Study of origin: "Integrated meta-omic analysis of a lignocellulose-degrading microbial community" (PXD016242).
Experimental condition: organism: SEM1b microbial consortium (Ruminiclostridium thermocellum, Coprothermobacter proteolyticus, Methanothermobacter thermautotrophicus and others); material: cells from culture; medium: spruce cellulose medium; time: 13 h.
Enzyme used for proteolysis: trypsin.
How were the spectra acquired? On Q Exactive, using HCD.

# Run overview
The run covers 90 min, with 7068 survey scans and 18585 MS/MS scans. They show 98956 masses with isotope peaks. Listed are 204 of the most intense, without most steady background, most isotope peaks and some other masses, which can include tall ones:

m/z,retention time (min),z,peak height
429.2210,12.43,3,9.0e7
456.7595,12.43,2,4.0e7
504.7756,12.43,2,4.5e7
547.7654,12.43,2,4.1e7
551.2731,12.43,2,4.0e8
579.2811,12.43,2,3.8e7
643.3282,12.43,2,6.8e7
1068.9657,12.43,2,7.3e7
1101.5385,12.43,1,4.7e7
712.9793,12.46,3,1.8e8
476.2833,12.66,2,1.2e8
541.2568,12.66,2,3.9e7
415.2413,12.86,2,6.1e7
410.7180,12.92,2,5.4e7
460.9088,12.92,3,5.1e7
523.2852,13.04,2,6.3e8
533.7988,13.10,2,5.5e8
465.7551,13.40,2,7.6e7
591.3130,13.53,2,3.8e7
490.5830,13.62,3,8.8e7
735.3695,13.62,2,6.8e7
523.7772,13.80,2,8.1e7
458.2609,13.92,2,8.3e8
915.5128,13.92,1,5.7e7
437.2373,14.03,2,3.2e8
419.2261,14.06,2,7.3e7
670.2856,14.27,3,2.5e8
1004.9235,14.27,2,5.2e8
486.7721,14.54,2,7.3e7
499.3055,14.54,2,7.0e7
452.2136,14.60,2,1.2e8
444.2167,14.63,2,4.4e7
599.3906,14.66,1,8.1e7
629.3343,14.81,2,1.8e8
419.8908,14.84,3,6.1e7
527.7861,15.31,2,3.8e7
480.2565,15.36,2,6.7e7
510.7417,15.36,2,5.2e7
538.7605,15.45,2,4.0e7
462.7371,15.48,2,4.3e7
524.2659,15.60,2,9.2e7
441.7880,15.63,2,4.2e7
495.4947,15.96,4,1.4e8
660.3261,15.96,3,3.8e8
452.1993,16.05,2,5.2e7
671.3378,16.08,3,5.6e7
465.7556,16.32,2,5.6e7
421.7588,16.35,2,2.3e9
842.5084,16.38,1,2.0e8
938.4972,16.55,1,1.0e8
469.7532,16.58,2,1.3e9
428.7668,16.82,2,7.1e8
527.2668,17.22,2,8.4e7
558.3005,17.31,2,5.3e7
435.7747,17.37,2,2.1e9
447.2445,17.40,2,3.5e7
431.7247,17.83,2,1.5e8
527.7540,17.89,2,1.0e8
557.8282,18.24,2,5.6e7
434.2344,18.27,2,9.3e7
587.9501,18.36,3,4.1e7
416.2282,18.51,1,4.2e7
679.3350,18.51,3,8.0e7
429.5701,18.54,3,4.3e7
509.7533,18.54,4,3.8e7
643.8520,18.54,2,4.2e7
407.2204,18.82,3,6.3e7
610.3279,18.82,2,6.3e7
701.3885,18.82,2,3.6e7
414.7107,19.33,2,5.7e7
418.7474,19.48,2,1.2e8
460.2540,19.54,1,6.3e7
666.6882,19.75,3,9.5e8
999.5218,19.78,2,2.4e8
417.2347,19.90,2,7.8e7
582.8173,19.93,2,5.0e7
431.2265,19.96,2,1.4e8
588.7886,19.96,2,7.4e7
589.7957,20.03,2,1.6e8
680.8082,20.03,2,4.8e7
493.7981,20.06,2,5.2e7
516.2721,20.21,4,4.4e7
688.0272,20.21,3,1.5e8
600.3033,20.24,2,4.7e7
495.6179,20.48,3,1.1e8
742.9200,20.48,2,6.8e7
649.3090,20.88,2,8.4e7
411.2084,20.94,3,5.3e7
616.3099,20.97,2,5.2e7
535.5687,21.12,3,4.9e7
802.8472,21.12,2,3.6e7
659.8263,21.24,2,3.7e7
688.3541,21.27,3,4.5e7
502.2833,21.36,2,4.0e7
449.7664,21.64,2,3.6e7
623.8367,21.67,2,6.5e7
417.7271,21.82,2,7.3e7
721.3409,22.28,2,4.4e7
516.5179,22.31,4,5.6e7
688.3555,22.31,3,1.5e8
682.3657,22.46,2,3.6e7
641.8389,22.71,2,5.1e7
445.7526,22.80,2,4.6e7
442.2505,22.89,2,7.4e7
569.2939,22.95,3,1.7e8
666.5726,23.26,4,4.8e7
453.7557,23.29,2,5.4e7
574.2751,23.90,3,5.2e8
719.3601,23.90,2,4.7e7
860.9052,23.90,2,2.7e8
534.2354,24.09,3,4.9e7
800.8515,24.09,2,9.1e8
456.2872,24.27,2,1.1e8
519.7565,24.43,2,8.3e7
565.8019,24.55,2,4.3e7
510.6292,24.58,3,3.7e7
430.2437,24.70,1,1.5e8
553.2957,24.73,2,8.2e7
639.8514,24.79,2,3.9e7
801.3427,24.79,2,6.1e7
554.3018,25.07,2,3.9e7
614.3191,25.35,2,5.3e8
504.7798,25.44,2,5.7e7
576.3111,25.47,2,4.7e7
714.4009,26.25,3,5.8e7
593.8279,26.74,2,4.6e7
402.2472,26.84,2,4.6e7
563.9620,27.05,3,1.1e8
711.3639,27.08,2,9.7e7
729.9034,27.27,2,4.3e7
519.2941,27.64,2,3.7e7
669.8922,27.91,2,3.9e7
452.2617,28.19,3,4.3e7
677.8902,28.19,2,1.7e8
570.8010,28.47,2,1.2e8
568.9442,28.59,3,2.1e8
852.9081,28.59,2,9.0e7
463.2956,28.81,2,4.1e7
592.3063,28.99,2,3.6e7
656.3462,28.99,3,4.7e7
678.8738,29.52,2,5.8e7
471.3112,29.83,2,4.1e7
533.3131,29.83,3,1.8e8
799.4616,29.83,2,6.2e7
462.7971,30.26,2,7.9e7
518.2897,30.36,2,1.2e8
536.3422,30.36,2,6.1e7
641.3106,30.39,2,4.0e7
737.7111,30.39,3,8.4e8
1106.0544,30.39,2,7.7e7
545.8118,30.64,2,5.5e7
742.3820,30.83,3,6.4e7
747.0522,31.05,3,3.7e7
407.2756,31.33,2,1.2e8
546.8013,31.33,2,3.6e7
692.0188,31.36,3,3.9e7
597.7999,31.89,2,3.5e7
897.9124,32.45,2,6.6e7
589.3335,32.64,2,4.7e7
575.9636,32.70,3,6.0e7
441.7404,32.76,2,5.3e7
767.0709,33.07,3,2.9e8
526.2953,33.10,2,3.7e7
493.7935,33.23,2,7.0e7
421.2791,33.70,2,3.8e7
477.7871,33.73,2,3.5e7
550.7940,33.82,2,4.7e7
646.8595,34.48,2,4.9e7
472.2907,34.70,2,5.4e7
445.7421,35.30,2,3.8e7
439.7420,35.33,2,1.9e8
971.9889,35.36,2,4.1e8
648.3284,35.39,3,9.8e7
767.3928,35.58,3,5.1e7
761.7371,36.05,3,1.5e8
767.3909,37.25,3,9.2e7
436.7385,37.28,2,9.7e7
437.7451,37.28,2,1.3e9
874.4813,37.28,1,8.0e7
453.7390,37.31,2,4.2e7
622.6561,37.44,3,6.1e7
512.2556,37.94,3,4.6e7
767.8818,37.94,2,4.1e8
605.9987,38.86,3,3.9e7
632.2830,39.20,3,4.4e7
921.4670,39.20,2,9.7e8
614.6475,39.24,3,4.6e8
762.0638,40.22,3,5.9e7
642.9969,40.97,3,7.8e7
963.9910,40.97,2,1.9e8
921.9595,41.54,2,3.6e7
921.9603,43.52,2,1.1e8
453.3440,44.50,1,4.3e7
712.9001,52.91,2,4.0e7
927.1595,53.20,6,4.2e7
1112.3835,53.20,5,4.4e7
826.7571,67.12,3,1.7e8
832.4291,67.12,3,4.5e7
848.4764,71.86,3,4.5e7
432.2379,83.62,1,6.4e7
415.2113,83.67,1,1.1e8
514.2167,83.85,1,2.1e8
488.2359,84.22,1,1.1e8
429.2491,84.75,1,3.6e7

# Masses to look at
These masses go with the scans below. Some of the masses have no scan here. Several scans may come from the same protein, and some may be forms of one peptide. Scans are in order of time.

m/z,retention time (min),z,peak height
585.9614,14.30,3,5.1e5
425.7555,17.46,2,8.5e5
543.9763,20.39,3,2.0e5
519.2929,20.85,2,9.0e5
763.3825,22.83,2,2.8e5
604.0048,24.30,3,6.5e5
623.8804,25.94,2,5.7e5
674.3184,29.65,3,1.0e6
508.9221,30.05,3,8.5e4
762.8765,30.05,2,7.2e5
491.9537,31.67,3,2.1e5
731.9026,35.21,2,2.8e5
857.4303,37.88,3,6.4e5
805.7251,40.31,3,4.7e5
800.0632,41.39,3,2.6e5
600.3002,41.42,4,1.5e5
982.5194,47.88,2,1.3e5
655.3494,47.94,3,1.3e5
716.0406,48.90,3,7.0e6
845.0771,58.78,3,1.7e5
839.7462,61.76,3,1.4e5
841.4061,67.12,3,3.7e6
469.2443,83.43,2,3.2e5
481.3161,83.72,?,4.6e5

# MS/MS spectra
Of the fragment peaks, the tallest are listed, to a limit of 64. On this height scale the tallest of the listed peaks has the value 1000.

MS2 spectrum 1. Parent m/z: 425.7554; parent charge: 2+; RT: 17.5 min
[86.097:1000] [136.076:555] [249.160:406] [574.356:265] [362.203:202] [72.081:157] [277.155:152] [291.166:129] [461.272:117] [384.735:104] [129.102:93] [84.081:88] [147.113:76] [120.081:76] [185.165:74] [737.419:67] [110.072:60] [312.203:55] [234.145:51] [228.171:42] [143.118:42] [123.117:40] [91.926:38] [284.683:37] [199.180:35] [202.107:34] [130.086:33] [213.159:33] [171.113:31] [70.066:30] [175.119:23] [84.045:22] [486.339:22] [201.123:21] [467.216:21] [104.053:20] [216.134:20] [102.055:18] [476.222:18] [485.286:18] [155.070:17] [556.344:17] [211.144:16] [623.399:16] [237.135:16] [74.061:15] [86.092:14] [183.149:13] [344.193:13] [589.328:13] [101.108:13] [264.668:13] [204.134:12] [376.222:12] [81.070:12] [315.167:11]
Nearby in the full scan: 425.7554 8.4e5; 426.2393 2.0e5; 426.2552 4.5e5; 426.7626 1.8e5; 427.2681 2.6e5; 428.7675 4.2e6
Proposed peptide: LYLVAGSK (confidence 99%)
Source protein: AAA domain-containing protein (Cthe_0626, A3DD32, Acetivibrio thermocellus)
Peaks accounted for: 72.081 = imm V | 84.081 = imm K-NH3 | 86.097 = imm L/I | 101.108 = imm K | 129.102 = y1-H2O | 130.086 = y1-NH3 | 136.076 = imm Y | 143.118 = int. VA-CO | 147.113 = y1 | 171.113 = int. VA | 185.165 = int. LV-CO | 213.159 = int. LV | 216.134 = y2-H2O | 234.145 = y2 | 249.160 = a2 | 277.155 = b2 | 291.166 = y3 | 315.167 = int. VAGS | 344.193 = y4-H2O | 362.203 = y4 | 376.222 = int. YLV | 461.272 = y5 | 556.344 = y6-H2O | 574.356 = y6 | 737.419 = y7

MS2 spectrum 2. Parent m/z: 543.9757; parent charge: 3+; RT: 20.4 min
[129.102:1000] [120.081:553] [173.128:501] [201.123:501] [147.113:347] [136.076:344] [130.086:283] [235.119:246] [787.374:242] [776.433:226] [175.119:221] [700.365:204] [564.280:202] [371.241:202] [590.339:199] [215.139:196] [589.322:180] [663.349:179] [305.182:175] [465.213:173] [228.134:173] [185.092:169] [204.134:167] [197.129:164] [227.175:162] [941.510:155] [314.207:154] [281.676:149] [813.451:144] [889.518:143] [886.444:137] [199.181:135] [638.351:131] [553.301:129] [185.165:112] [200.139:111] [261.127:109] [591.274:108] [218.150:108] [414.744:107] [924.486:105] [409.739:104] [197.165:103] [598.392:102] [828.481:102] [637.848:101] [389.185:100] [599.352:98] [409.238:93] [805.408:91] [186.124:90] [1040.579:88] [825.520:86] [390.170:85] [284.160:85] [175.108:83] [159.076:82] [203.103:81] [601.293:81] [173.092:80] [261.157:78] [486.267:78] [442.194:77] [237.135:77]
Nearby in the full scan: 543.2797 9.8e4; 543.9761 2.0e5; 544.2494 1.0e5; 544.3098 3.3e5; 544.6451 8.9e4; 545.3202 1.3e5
Proposed peptide: KINPHVQIFTFSAK (confidence 99%)
Source protein: Hydrogenase accessory protein HypB (hypB, B5Y922, Coprothermobacter proteolyticus)
Peaks accounted for: 120.081 = imm F | 129.102 = y1-H2O | 130.086 = y1-NH3 | 147.113 = y1 | 200.139 = y2-H2O | 201.123 = y2-NH3 | 218.150 = y2 | 305.182 = y3 | 409.238 = b7(2+) | 553.301 = y5 | 589.322 = y10(2+) | 590.339 = b5 | 637.848 = y11(2+) | 638.351 = y11(2+) 13C | 700.365 = y6 | 813.451 = y7 | 924.486 = y8-NH3 | 941.510 = y8 | 1040.579 = y9

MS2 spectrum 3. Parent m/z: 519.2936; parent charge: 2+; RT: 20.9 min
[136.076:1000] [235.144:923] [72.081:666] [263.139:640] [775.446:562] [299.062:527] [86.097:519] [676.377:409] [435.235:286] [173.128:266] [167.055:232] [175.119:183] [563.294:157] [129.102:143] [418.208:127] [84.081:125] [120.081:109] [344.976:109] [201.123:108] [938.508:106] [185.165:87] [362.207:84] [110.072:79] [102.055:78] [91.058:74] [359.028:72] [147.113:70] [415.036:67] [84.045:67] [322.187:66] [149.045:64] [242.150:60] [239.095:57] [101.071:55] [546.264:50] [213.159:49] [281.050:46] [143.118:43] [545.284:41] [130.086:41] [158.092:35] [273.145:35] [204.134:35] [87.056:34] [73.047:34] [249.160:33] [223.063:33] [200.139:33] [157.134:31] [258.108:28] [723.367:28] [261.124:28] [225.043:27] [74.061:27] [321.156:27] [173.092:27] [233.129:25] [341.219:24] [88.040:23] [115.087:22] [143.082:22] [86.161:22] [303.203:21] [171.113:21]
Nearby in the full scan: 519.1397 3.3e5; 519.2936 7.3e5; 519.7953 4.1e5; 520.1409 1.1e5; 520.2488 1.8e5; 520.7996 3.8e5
Proposed peptide: VYVLQPYR (confidence 99%)
Source protein: Signal peptidase I (lepB, B5Y8F6, Coprothermobacter proteolyticus)
Peaks accounted for: 72.081 = imm V | 84.045 = imm Q-NH3 | 86.097 = imm L/I | 101.071 = imm Q | 136.076 = imm Y | 158.092 = y1-NH3 | 175.119 = y1 | 185.165 = int. VL-CO | 213.159 = int. VL | 233.129 = int. PY-CO | 235.144 = a2 | 242.150 = int. LQ | 261.124 = int. PY | 263.139 = b2 | 321.156 = y2-NH3 | 341.219 = int. VLQ | 362.207 = b3 | 418.208 = y3-NH3 | 435.235 = y3 | 545.284 = y4-H2O | 546.264 = y4-NH3 | 563.294 = y4 | 676.377 = y5 | 775.446 = y6 | 938.508 = y7

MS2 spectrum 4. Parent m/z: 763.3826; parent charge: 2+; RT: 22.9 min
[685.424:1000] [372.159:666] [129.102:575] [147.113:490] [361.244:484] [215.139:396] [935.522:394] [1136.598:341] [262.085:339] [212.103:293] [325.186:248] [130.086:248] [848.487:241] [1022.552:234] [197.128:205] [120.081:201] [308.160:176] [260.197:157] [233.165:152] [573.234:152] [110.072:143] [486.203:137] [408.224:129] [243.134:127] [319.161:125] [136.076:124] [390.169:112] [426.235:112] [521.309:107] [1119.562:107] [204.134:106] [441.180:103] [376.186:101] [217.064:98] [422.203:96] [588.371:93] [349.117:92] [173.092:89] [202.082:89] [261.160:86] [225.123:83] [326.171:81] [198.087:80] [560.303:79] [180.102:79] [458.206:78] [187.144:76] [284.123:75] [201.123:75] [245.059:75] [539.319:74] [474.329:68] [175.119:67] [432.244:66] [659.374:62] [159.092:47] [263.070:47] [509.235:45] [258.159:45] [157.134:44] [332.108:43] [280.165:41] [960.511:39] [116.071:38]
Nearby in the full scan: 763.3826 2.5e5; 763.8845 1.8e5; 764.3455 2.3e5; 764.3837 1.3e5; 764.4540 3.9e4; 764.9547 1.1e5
Proposed peptide: ELM[+15.9949]NSSYPNITIK (confidence 99%)
Source protein: AAA domain-containing protein (Cthe_0626, A3DD32, Acetivibrio thermocellus)
Peaks accounted for: 129.102 = y1-H2O | 130.086 = y1-NH3 | 136.076 = imm Y | 147.113 = y1 | 202.082 = int. NS | 212.103 = int. PN | 215.139 = a2 | 225.123 = b2-H2O | 243.134 = b2 | 260.197 = y2 | 262.085 = int. M[+15.9949]N | 325.186 = int. PNI | 326.171 = b3-CH4SO | 349.117 = int. M[+15.9949]NS | 361.244 = y3 | 372.159 = b3-H2O | 390.169 = b3 | 426.235 = int. PNIT | 474.329 = y4 | 486.203 = b4-H2O | 539.319 = int. PNITI | 573.234 = b5-H2O | 588.371 = y5 | 685.424 = y6 | 848.487 = y7 | 935.522 = y8 | 1022.552 = y9 | 1119.562 = y10-NH3 | 1136.598 = y10

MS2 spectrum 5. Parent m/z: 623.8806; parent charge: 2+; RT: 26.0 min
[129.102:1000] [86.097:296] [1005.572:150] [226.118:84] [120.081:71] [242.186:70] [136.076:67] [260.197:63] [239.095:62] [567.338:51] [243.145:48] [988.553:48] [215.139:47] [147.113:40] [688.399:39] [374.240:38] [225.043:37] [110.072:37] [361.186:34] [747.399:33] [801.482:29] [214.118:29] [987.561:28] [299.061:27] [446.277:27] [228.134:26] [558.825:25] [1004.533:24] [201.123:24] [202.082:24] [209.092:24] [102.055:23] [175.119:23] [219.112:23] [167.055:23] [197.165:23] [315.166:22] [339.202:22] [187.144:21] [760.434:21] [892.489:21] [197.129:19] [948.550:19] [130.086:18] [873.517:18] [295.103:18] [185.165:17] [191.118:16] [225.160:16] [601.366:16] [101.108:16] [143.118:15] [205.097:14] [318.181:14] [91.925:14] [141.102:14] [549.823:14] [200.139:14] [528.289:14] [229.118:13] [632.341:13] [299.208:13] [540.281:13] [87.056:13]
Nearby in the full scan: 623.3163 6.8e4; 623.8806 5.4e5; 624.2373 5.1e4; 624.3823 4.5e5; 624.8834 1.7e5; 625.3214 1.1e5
Proposed peptide: KIIYNNQILK (confidence 60%); alternatively another sequence or form (confidence 40%)
Source protein: Nuclease SbcCD subunit C (SAMN05660923_01559, A0A1H2YAA2, Tepidimicrobium xylanilyticum), if the peptide is right
Peaks accounted for: 86.097 = imm L/I | 87.056 = imm N | 101.108 = a1 | 129.102 = y1-H2O | 130.086 = y1-NH3 | 136.076 = imm Y | 147.113 = y1 | 225.160 = b2-NH3 | 242.186 = b2 | 260.197 = y2 | 892.489 = y7 | 987.561 = b8 | 988.553 = y8-NH3 | 1005.572 = y8

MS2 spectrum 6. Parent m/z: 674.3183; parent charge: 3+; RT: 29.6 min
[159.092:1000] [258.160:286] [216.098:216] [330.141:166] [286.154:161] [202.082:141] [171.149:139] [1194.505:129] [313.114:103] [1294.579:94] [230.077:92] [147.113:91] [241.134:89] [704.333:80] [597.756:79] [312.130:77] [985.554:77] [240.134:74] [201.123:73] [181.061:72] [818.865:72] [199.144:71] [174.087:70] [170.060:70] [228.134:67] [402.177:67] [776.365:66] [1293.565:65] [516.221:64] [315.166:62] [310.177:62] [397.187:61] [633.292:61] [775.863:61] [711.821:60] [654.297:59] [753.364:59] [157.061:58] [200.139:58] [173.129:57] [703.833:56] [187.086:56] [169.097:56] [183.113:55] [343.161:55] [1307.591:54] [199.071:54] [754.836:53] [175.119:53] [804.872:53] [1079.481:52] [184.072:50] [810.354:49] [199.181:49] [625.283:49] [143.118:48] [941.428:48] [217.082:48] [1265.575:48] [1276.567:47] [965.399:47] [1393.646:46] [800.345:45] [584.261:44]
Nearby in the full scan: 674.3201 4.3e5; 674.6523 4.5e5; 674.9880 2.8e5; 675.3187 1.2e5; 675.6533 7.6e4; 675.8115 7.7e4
Proposed peptide: not identified

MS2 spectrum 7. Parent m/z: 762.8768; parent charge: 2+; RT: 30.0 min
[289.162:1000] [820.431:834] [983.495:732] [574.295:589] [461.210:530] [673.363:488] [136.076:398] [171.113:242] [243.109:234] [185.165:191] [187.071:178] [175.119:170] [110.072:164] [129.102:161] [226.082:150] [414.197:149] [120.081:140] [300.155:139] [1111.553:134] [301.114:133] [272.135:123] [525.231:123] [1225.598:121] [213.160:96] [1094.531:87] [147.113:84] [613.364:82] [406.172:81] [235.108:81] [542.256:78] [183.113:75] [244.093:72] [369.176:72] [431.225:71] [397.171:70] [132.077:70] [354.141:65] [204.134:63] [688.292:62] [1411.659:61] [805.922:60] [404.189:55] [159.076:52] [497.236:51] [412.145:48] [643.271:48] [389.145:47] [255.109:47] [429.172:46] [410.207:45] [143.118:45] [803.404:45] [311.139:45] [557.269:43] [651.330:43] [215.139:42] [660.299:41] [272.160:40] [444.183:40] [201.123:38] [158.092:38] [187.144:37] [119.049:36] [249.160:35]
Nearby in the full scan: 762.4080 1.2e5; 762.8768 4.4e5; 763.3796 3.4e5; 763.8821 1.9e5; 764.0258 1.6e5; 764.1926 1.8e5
Proposed peptide: LGENQYFVLGDNR (confidence 99%)
Source protein: Signal peptidase I (lepB, B5Y8F6, Coprothermobacter proteolyticus)
Peaks accounted for: 120.081 = imm F | 136.076 = imm Y | 143.118 = a2 | 158.092 = y1-NH3 | 159.076 = int. GE-CO | 171.113 = b2 | 175.119 = y1 | 185.165 = int. VL-CO | 187.071 = int. GE | 213.160 = int. VL | 226.082 = int. EN-H2O | 243.109 = int. NQ | 244.093 = int. EN | 272.135 = y2-NH3 | 272.160 = a3 | 289.162 = y2 | 300.155 = b3 | 301.114 = int. GEN | 311.139 = int. YF | 397.171 = b4-NH3 | 404.189 = y3 | 406.172 = int. NQY | 410.207 = int. YFV | 414.197 = b4 | 429.172 = int. GENQ | 444.183 = y4-NH3 | 461.210 = y4 | 525.231 = b5-NH3 | 542.256 = b5 | 557.269 = y5-NH3 | 574.295 = y5 | 673.363 = y6 | 688.292 = b6-NH3 | 803.404 = y7-NH3 | 820.431 = y7 | 983.495 = y8 | 1094.531 = y9-NH3 | 1111.553 = y9 | 1225.598 = y10 | 1411.659 = y12

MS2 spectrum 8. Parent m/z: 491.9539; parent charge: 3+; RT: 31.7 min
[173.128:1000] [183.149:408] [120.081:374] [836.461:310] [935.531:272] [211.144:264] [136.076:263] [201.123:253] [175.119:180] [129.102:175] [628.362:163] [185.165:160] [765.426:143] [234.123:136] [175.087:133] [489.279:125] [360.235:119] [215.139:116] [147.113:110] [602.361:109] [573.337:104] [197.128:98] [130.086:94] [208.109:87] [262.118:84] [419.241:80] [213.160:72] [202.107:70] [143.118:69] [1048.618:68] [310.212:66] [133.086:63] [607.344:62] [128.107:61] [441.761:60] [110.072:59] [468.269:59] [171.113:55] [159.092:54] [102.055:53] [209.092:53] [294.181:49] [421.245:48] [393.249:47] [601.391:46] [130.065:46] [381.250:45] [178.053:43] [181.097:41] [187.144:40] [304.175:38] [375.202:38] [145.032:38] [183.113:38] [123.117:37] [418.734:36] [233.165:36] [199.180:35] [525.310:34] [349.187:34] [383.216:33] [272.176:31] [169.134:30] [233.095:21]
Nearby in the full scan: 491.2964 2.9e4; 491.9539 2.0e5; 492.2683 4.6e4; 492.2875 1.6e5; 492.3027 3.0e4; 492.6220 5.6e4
Proposed peptide: SIQPIVAYLEGKR (confidence 99%)
Source protein: Hydrogenase accessory protein HypB (hypB, B5Y922, Coprothermobacter proteolyticus)
Peaks accounted for: 102.055 = imm E | 136.076 = imm Y | 143.118 = int. VA-CO | 171.113 = int. VA | 173.128 = a2 | 175.119 = y1 | 183.113 = b2-H2O | 183.149 = int. PI-CO | 185.165 = int. IV-CO | 201.123 = b2 | 211.144 = int. PI | 213.160 = int. IV | 310.212 = int. PIV | 360.235 = y3 | 381.250 = int. PIVA | 383.216 = y6(2+) | 418.734 = y7(2+) | 468.269 = y8(2+) | 489.279 = y4 | 573.337 = y10(2+) | 602.361 = y5 | 628.362 = y11-H2O(2+) | 765.426 = y6 | 836.461 = y7 | 935.531 = y8 | 1048.618 = y9

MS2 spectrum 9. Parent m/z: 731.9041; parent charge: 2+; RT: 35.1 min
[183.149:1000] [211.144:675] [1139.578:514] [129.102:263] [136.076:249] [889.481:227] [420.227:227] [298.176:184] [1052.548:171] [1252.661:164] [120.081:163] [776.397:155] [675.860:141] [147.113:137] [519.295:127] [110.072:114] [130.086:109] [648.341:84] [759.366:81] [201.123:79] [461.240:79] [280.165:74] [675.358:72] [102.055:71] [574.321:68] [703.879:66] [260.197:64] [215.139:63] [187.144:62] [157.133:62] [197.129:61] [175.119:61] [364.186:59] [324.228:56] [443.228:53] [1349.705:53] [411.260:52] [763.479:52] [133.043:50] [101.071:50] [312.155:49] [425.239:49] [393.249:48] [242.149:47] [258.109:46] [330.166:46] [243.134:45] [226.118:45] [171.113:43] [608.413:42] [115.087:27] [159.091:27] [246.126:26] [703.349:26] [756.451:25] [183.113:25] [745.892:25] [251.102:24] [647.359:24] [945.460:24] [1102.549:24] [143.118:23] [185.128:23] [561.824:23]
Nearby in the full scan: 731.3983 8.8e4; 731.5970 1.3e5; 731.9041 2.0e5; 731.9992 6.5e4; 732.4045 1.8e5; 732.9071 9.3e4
Proposed peptide: IPISYIQEVC[+57.0215]LK (confidence 99%)
Source protein: AAA domain-containing protein (Cthe_0626, A3DD32, Acetivibrio thermocellus)
Peaks accounted for: 101.071 = imm Q | 102.055 = imm E | 129.102 = y1-H2O | 130.086 = y1-NH3 | 133.043 = imm C(cam) | 136.076 = imm Y | 147.113 = y1 | 183.113 = int. IS-H2O | 183.149 = a2 | 201.123 = int. IS | 211.144 = b2 | 242.149 = int. IQ | 251.102 = int. SY | 258.109 = int. QE | 260.197 = y2 | 280.165 = int. PIS-H2O | 298.176 = int. PIS | 324.228 = b3 | 364.186 = int. ISY | 393.249 = b4-H2O | 411.260 = b4 | 420.227 = y3 | 461.240 = int. PISY | 519.295 = y4 | 574.321 = b5 | 648.341 = y5 | 675.358 = y11(2+) | 759.366 = y6-NH3 | 776.397 = y6 | 889.481 = y7 | 1052.548 = y8 | 1139.578 = y9 | 1252.661 = y10 | 1349.705 = y11

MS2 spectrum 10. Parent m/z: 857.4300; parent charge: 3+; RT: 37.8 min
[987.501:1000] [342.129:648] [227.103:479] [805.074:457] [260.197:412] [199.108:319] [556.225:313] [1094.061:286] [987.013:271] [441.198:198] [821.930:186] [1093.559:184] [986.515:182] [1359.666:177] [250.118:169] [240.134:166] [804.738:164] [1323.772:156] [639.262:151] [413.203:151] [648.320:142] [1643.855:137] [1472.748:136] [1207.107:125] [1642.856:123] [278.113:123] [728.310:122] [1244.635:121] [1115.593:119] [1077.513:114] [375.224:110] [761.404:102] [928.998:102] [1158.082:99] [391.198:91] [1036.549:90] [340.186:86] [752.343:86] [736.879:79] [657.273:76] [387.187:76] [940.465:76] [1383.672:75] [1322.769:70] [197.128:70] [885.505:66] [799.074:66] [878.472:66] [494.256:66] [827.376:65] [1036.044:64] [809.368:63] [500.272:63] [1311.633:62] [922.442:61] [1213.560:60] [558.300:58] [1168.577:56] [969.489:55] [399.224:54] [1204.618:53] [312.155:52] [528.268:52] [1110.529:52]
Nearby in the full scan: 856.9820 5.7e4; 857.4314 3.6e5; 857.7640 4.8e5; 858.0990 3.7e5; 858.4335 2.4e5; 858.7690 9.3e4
Proposed peptide: GTPEDVDTIGLLDEKPELSADDIK (confidence 99%)
Source protein: DUF366 family protein (HA285_04465, A0A7J4MW52, Methanothermobacter thermautotrophicus)
Peaks accounted for: 260.197 = y2 | 340.186 = int. PEL | 342.129 = int. PED | 375.224 = y3 | 387.187 = int. DTIG | 399.224 = int. GLLD | 441.198 = int. PEDV | 494.256 = y9(2+) | 556.225 = int. PEDVD | 558.300 = y10(2+) | 648.320 = y6 | 657.273 = int. PEDVDT | 736.879 = y13(2+) | 761.404 = y7 | 804.738 = y22(3+) | 805.074 = y22(3+) 13C | 821.930 = y15(2+) | 878.472 = y16(2+) | 928.998 = y17(2+) | 969.489 = y9-H2O | 986.515 = y18(2+) | 987.013 = y18(2+) 13C | 987.501 = y9 | 1036.044 = y19(2+) | 1036.549 = y19(2+) 13C | 1093.559 = y20(2+) | 1094.061 = y20(2+) 13C | 1115.593 = y10 | 1158.082 = y21(2+) | 1244.635 = y11 | 1359.666 = y12 | 1472.748 = y13 | 1642.856 = y15 | 1643.855 = y15 13C

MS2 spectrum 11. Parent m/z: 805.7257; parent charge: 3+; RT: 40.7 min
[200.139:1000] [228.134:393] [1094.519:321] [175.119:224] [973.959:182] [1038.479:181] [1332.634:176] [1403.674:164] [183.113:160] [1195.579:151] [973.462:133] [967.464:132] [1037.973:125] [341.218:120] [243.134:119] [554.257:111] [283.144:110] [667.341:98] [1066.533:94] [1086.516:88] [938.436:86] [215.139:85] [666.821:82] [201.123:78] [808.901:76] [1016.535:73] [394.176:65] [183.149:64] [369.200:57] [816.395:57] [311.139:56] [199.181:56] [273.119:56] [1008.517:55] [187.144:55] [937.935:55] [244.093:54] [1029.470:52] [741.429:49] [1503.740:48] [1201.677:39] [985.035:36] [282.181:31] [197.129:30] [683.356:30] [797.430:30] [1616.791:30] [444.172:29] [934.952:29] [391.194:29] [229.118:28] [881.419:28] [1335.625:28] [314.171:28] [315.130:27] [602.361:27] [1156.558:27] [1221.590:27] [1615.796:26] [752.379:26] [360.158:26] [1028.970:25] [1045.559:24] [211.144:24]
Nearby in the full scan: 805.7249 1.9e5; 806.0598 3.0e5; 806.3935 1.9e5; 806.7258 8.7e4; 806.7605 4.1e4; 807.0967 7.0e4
Proposed peptide: NILEANEEVAHEVYHLYTDR (confidence 99%)
Source protein: Hydrogenase accessory protein HypB (hypB, B5Y922, Coprothermobacter proteolyticus)
Peaks accounted for: 175.119 = y1 | 200.139 = a2 | 201.123 = int. EV-CO | 215.139 = int. LE-CO | 228.134 = b2 | 229.118 = int. EV | 243.134 = int. LE | 244.093 = int. NE | 273.119 = y2-NH3 | 314.171 = int. LEA | 315.130 = int. EAN | 341.218 = b3 | 391.194 = y3 | 444.172 = int. EANE | 554.257 = y4 | 666.821 = y10(2+) | 667.341 = y5 | 816.395 = y13(2+) | 937.935 = y15(2+) | 938.436 = y15(2+) 13C | 967.464 = y7 | 973.462 = y16(2+) | 973.959 = y16(2+) 13C | 1028.970 = y17-H2O(2+) | 1029.470 = y17-NH3(2+) | 1037.973 = y17(2+) | 1038.479 = y17(2+) 13C | 1066.533 = y8 | 1094.519 = y18(2+) | 1195.579 = y9 | 1332.634 = y10 | 1403.674 = y11

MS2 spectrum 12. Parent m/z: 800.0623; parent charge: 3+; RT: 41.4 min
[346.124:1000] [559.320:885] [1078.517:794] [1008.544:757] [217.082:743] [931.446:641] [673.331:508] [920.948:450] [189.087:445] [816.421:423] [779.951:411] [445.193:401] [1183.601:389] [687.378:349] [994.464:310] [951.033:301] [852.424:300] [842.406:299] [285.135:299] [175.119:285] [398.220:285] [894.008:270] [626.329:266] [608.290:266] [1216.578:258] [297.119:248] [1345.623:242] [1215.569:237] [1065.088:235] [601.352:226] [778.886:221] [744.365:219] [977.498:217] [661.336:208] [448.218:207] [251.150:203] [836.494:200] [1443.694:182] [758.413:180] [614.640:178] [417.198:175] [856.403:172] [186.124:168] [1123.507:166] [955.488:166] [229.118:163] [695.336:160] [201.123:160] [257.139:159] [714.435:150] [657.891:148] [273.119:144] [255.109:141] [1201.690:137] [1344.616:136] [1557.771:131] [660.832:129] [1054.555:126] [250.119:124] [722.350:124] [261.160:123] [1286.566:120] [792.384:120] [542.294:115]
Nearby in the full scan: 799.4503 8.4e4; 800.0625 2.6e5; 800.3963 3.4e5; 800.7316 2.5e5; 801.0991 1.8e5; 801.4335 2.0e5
Proposed peptide: SEEVLHFIVEHFDEQPSSLR (confidence 99%)
Source protein: DUF366 family protein (HA285_04465, A0A7J4MW52, Methanothermobacter thermautotrophicus)
Peaks accounted for: 175.119 = y1 | 189.087 = a2 | 201.123 = int. SL | 217.082 = b2 | 229.118 = int. EV | 251.150 = int. LH | 257.139 = int. HF-CO | 261.160 = int. FI | 285.135 = int. HF | 346.124 = b3 | 398.220 = int. LHF | 417.198 = a4 | 445.193 = b4 | 542.294 = y5-NH3 | 559.320 = y5 | 608.290 = y10(2+) | 660.832 = b11(2+) | 661.336 = b11(2+) 13C | 687.378 = y6 | 695.336 = b6 | 722.350 = y12(2+) | 778.886 = y13(2+) | 816.421 = y7 | 842.406 = b7 | 852.424 = y14(2+) | 856.403 = b14(2+) | 920.948 = y15(2+) | 931.446 = y8 | 955.488 = b8 | 977.498 = y16(2+) | 1054.555 = b9 | 1078.517 = y9 | 1183.601 = b10 | 1215.569 = y10 | 1216.578 = y10 13C | 1344.616 = y11 | 1443.694 = y12

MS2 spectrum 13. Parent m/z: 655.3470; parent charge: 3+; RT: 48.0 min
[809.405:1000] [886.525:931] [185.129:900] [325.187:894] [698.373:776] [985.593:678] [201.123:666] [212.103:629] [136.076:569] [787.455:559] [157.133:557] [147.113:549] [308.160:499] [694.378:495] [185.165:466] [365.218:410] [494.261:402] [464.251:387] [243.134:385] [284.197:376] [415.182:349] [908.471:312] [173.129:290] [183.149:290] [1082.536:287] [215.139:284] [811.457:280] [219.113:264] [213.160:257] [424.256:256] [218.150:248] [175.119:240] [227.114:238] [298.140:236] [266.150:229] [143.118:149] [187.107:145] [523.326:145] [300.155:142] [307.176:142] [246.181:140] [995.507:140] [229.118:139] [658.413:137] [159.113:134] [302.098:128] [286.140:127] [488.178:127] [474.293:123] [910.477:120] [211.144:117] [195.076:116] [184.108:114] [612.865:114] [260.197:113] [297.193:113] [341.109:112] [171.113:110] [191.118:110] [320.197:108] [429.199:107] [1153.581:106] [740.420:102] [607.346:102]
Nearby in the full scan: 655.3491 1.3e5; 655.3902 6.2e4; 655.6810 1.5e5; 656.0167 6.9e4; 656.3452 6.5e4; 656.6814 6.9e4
Proposed peptide: IAVLEGDIASSVDSIEFAK (confidence 99%)
Source protein: Hydrogenase accessory protein HypB (hypB, B5Y922, Coprothermobacter proteolyticus)
Peaks accounted for: 147.113 = y1 | 157.133 = a2 | 185.129 = b2 | 201.123 = y2-NH3 | 218.150 = y2 | 284.197 = b3 | 286.140 = int. GDI | 300.155 = int. LEG | 302.098 = int. EGD | 365.218 = y3 | 415.182 = int. LEGD | 494.261 = y4 | 607.346 = y5 | 694.378 = y6 | 698.373 = b7 | 809.405 = y7 | 811.457 = b8 | 908.471 = y8 | 995.507 = y9 | 1082.536 = y10 | 1153.581 = y11

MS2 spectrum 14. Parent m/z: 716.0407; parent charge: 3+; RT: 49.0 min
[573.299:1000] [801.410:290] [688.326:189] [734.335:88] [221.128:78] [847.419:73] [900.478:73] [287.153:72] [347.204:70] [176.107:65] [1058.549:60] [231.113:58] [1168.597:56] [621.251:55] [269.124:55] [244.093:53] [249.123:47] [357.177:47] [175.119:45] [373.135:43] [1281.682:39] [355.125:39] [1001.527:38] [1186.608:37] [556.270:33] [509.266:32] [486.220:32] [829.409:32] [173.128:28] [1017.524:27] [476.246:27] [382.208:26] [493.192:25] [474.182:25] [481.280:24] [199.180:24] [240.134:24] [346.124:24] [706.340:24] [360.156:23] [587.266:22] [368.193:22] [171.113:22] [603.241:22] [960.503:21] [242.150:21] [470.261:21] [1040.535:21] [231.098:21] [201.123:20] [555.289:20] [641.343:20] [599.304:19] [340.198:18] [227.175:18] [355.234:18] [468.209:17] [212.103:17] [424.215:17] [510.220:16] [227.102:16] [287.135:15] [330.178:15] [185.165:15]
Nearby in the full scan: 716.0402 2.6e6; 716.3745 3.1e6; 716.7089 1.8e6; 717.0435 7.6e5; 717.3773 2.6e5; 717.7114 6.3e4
Proposed peptide: none found

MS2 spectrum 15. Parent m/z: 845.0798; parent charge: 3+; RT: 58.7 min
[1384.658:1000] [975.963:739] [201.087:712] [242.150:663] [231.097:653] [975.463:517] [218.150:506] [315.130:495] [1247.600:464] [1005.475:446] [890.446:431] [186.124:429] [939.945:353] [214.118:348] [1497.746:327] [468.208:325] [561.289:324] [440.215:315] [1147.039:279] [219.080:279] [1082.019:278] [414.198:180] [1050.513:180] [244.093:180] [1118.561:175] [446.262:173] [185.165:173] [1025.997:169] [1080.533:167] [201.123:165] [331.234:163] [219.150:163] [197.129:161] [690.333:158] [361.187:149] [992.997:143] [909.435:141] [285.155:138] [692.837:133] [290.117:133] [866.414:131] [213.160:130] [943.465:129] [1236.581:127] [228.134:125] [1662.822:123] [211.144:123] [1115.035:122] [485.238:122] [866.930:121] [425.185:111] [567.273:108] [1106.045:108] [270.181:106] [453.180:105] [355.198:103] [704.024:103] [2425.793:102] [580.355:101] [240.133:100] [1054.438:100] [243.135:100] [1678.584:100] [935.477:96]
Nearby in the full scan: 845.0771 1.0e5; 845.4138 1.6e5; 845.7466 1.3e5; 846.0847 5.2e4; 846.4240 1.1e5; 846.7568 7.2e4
Proposed peptide: GIAENVAM[+15.9949]AYIHEIDSIEDDIAK (confidence 99%)
Source protein: DUF366 family protein (HA285_04465, A0A7J4MW52, Methanothermobacter thermautotrophicus)
Peaks accounted for: 186.124 = int. NV-CO | 201.087 = int. AE | 201.123 = y2-NH3 | 214.118 = int. NV | 218.150 = y2 | 219.080 = int. AM[+15.9949] | 242.150 = b3 | 243.135 = int. EI | 244.093 = int. EN | 285.155 = int. NVA | 290.117 = int. AM[+15.9949]A | 315.130 = int. AEN | 331.234 = y3 | 414.198 = int. AENV | 446.262 = y4 | 453.180 = int. AM[+15.9949]AY | 468.208 = b5-NH3 | 485.238 = b5 | 561.289 = y5 | 567.273 = b6-NH3 | 690.333 = y6 | 692.837 = y12(2+) | 890.446 = y8 | 939.945 = y16(2+) | 943.465 = y17-CH4SO(2+) | 975.463 = y17(2+) | 975.963 = y17(2+) 13C | 1005.475 = y9 | 1082.019 = y19(2+) | 1118.561 = y10 | 1247.600 = y11 | 1384.658 = y12 | 1497.746 = y13

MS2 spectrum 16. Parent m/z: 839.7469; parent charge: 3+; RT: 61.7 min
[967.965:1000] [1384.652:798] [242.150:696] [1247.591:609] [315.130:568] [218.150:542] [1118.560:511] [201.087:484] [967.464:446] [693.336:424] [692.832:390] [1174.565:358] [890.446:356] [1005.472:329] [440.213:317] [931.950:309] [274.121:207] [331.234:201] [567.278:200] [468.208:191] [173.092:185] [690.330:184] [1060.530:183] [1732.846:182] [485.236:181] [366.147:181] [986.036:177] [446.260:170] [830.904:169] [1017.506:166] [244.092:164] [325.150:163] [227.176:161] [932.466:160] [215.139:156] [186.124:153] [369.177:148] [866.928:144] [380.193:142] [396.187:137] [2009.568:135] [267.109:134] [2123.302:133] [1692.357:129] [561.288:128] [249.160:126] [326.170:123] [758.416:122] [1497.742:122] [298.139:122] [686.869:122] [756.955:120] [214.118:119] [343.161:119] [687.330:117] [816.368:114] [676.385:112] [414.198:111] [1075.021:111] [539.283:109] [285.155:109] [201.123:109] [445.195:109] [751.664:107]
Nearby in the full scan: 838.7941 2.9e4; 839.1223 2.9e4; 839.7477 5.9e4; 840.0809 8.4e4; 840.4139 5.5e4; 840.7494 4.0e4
Relative to scan 15, the neutral mass is about 16.00 Da lighter. Recurring here: scan 15's y6, y8, y9, y10, y11, y12, y12(2+) and y13. Moved by the same mass, divided by the ion's charge: scan 15's y16(2+) to 931.950, y17(2+) to 967.464.
Proposed peptide: GIAENVAMAYIHEIDSIEDDIAK (confidence 99%)
Source protein: DUF366 family protein (HA285_04465, A0A7J4MW52, Methanothermobacter thermautotrophicus)
Peaks accounted for: 173.092 = int. AE-CO | 186.124 = int. NV-CO | 201.087 = int. AE | 201.123 = y2-NH3 | 214.118 = int. NV | 218.150 = y2 | 242.150 = b3 | 244.092 = int. EN | 267.109 = int. HE | 274.121 = int. AMA | 285.155 = int. NVA | 315.130 = int. AEN | 325.150 = int. ENV-H2O | 331.234 = y3 | 343.161 = int. ENV | 366.147 = int. MAY | 380.193 = int. IHE | 414.198 = int. AENV | 445.195 = int. EIDS | 446.260 = y4 | 468.208 = b5-NH3 | 485.236 = b5 | 561.288 = y5 | 567.278 = b6-NH3 | 690.330 = y6 | 692.832 = y12(2+) | 693.336 = y12(2+) 13C | 830.904 = y14(2+) | 890.446 = y8 | 931.950 = y16(2+) | 967.464 = y17(2+) | 967.965 = y17(2+) 13C | 1005.472 = y9 | 1118.560 = y10 | 1247.591 = y11 | 1384.652 = y12 | 1497.742 = y13

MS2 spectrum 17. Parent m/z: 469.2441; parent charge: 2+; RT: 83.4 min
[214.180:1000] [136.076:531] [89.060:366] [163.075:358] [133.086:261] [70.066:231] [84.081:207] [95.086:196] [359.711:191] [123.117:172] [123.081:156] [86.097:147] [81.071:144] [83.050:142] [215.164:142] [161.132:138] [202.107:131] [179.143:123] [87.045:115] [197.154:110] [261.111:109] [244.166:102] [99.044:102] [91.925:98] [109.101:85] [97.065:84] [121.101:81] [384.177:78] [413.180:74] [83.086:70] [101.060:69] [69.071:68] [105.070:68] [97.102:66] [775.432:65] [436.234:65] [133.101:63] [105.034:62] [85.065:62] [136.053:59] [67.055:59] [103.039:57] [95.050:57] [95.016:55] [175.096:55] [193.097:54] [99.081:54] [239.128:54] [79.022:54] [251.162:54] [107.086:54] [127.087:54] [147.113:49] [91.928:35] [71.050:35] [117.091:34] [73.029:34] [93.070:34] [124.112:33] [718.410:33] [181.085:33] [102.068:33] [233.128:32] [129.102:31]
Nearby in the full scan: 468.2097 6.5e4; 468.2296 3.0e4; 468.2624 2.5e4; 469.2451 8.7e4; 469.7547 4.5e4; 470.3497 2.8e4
Proposed peptide: no peptide assigned

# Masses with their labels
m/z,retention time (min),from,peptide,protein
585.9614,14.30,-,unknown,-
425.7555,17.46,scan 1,LYLVAGSK,AAA domain-containing protein (A3DD32)
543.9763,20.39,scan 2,KINPHVQIFTFSAK,hypB
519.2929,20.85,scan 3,VYVLQPYR,lepB
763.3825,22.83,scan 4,ELM[+15.9949]NSSYPNITIK,AAA domain-containing protein (A3DD32)
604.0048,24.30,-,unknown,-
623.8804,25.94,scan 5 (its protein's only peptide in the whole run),KIIYNNQILK (uncertain),"Nuclease SbcCD subunit C (A0A1H2YAA2), if the peptide is right (rests on one peptide)"
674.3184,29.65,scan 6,unknown,-
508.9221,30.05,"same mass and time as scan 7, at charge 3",LGENQYFVLGDNR,lepB
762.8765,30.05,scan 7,LGENQYFVLGDNR,lepB
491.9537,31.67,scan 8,SIQPIVAYLEGKR,hypB
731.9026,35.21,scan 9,IPISYIQEVC[+57.0215]LK,AAA domain-containing protein (A3DD32)
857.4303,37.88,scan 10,GTPEDVDTIGLLDEKPELSADDIK,DUF366 family protein (A0A7J4MW52)
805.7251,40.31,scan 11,NILEANEEVAHEVYHLYTDR,hypB
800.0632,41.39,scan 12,SEEVLHFIVEHFDEQPSSLR,DUF366 family protein (A0A7J4MW52)
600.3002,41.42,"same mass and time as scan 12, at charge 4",SEEVLHFIVEHFDEQPSSLR,DUF366 family protein (A0A7J4MW52)
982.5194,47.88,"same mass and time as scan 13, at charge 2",IAVLEGDIASSVDSIEFAK,hypB
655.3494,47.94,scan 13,IAVLEGDIASSVDSIEFAK,hypB
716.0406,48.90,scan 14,unknown,-
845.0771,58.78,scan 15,GIAENVAM[+15.9949]AYIHEIDSIEDDIAK,DUF366 family protein (A0A7J4MW52)
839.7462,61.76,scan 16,GIAENVAMAYIHEIDSIEDDIAK,DUF366 family protein (A0A7J4MW52)
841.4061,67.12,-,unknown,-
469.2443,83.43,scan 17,unknown,-
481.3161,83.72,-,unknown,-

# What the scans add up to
- Scans 1, 4 and 9: 3 peptides of AAA domain-containing protein (Cthe_0626, A3DD32, Acetivibrio thermocellus). These scans cover residues 3-10, 73-85 and 117-128 of its 470 residues.
- Scans 2, 8, 11 and 13: 4 peptides of Hydrogenase accessory protein HypB (hypB, B5Y922, Coprothermobacter proteolyticus). These scans cover residues 27-46, 74-92, 202-215 and 219-231 of its 240 residues.
- Scans 3 and 7: 2 peptides of Signal peptidase I (lepB, B5Y8F6, Coprothermobacter proteolyticus). These scans cover residues 28-35 and 129-141 of its 175 residues.
- Scans 10, 12, 15 and 16: 3 peptides of DUF366 family protein (HA285_04465, A0A7J4MW52, Methanothermobacter thermautotrophicus). These scans cover residues 57-76 and 138-184 of its 188 residues.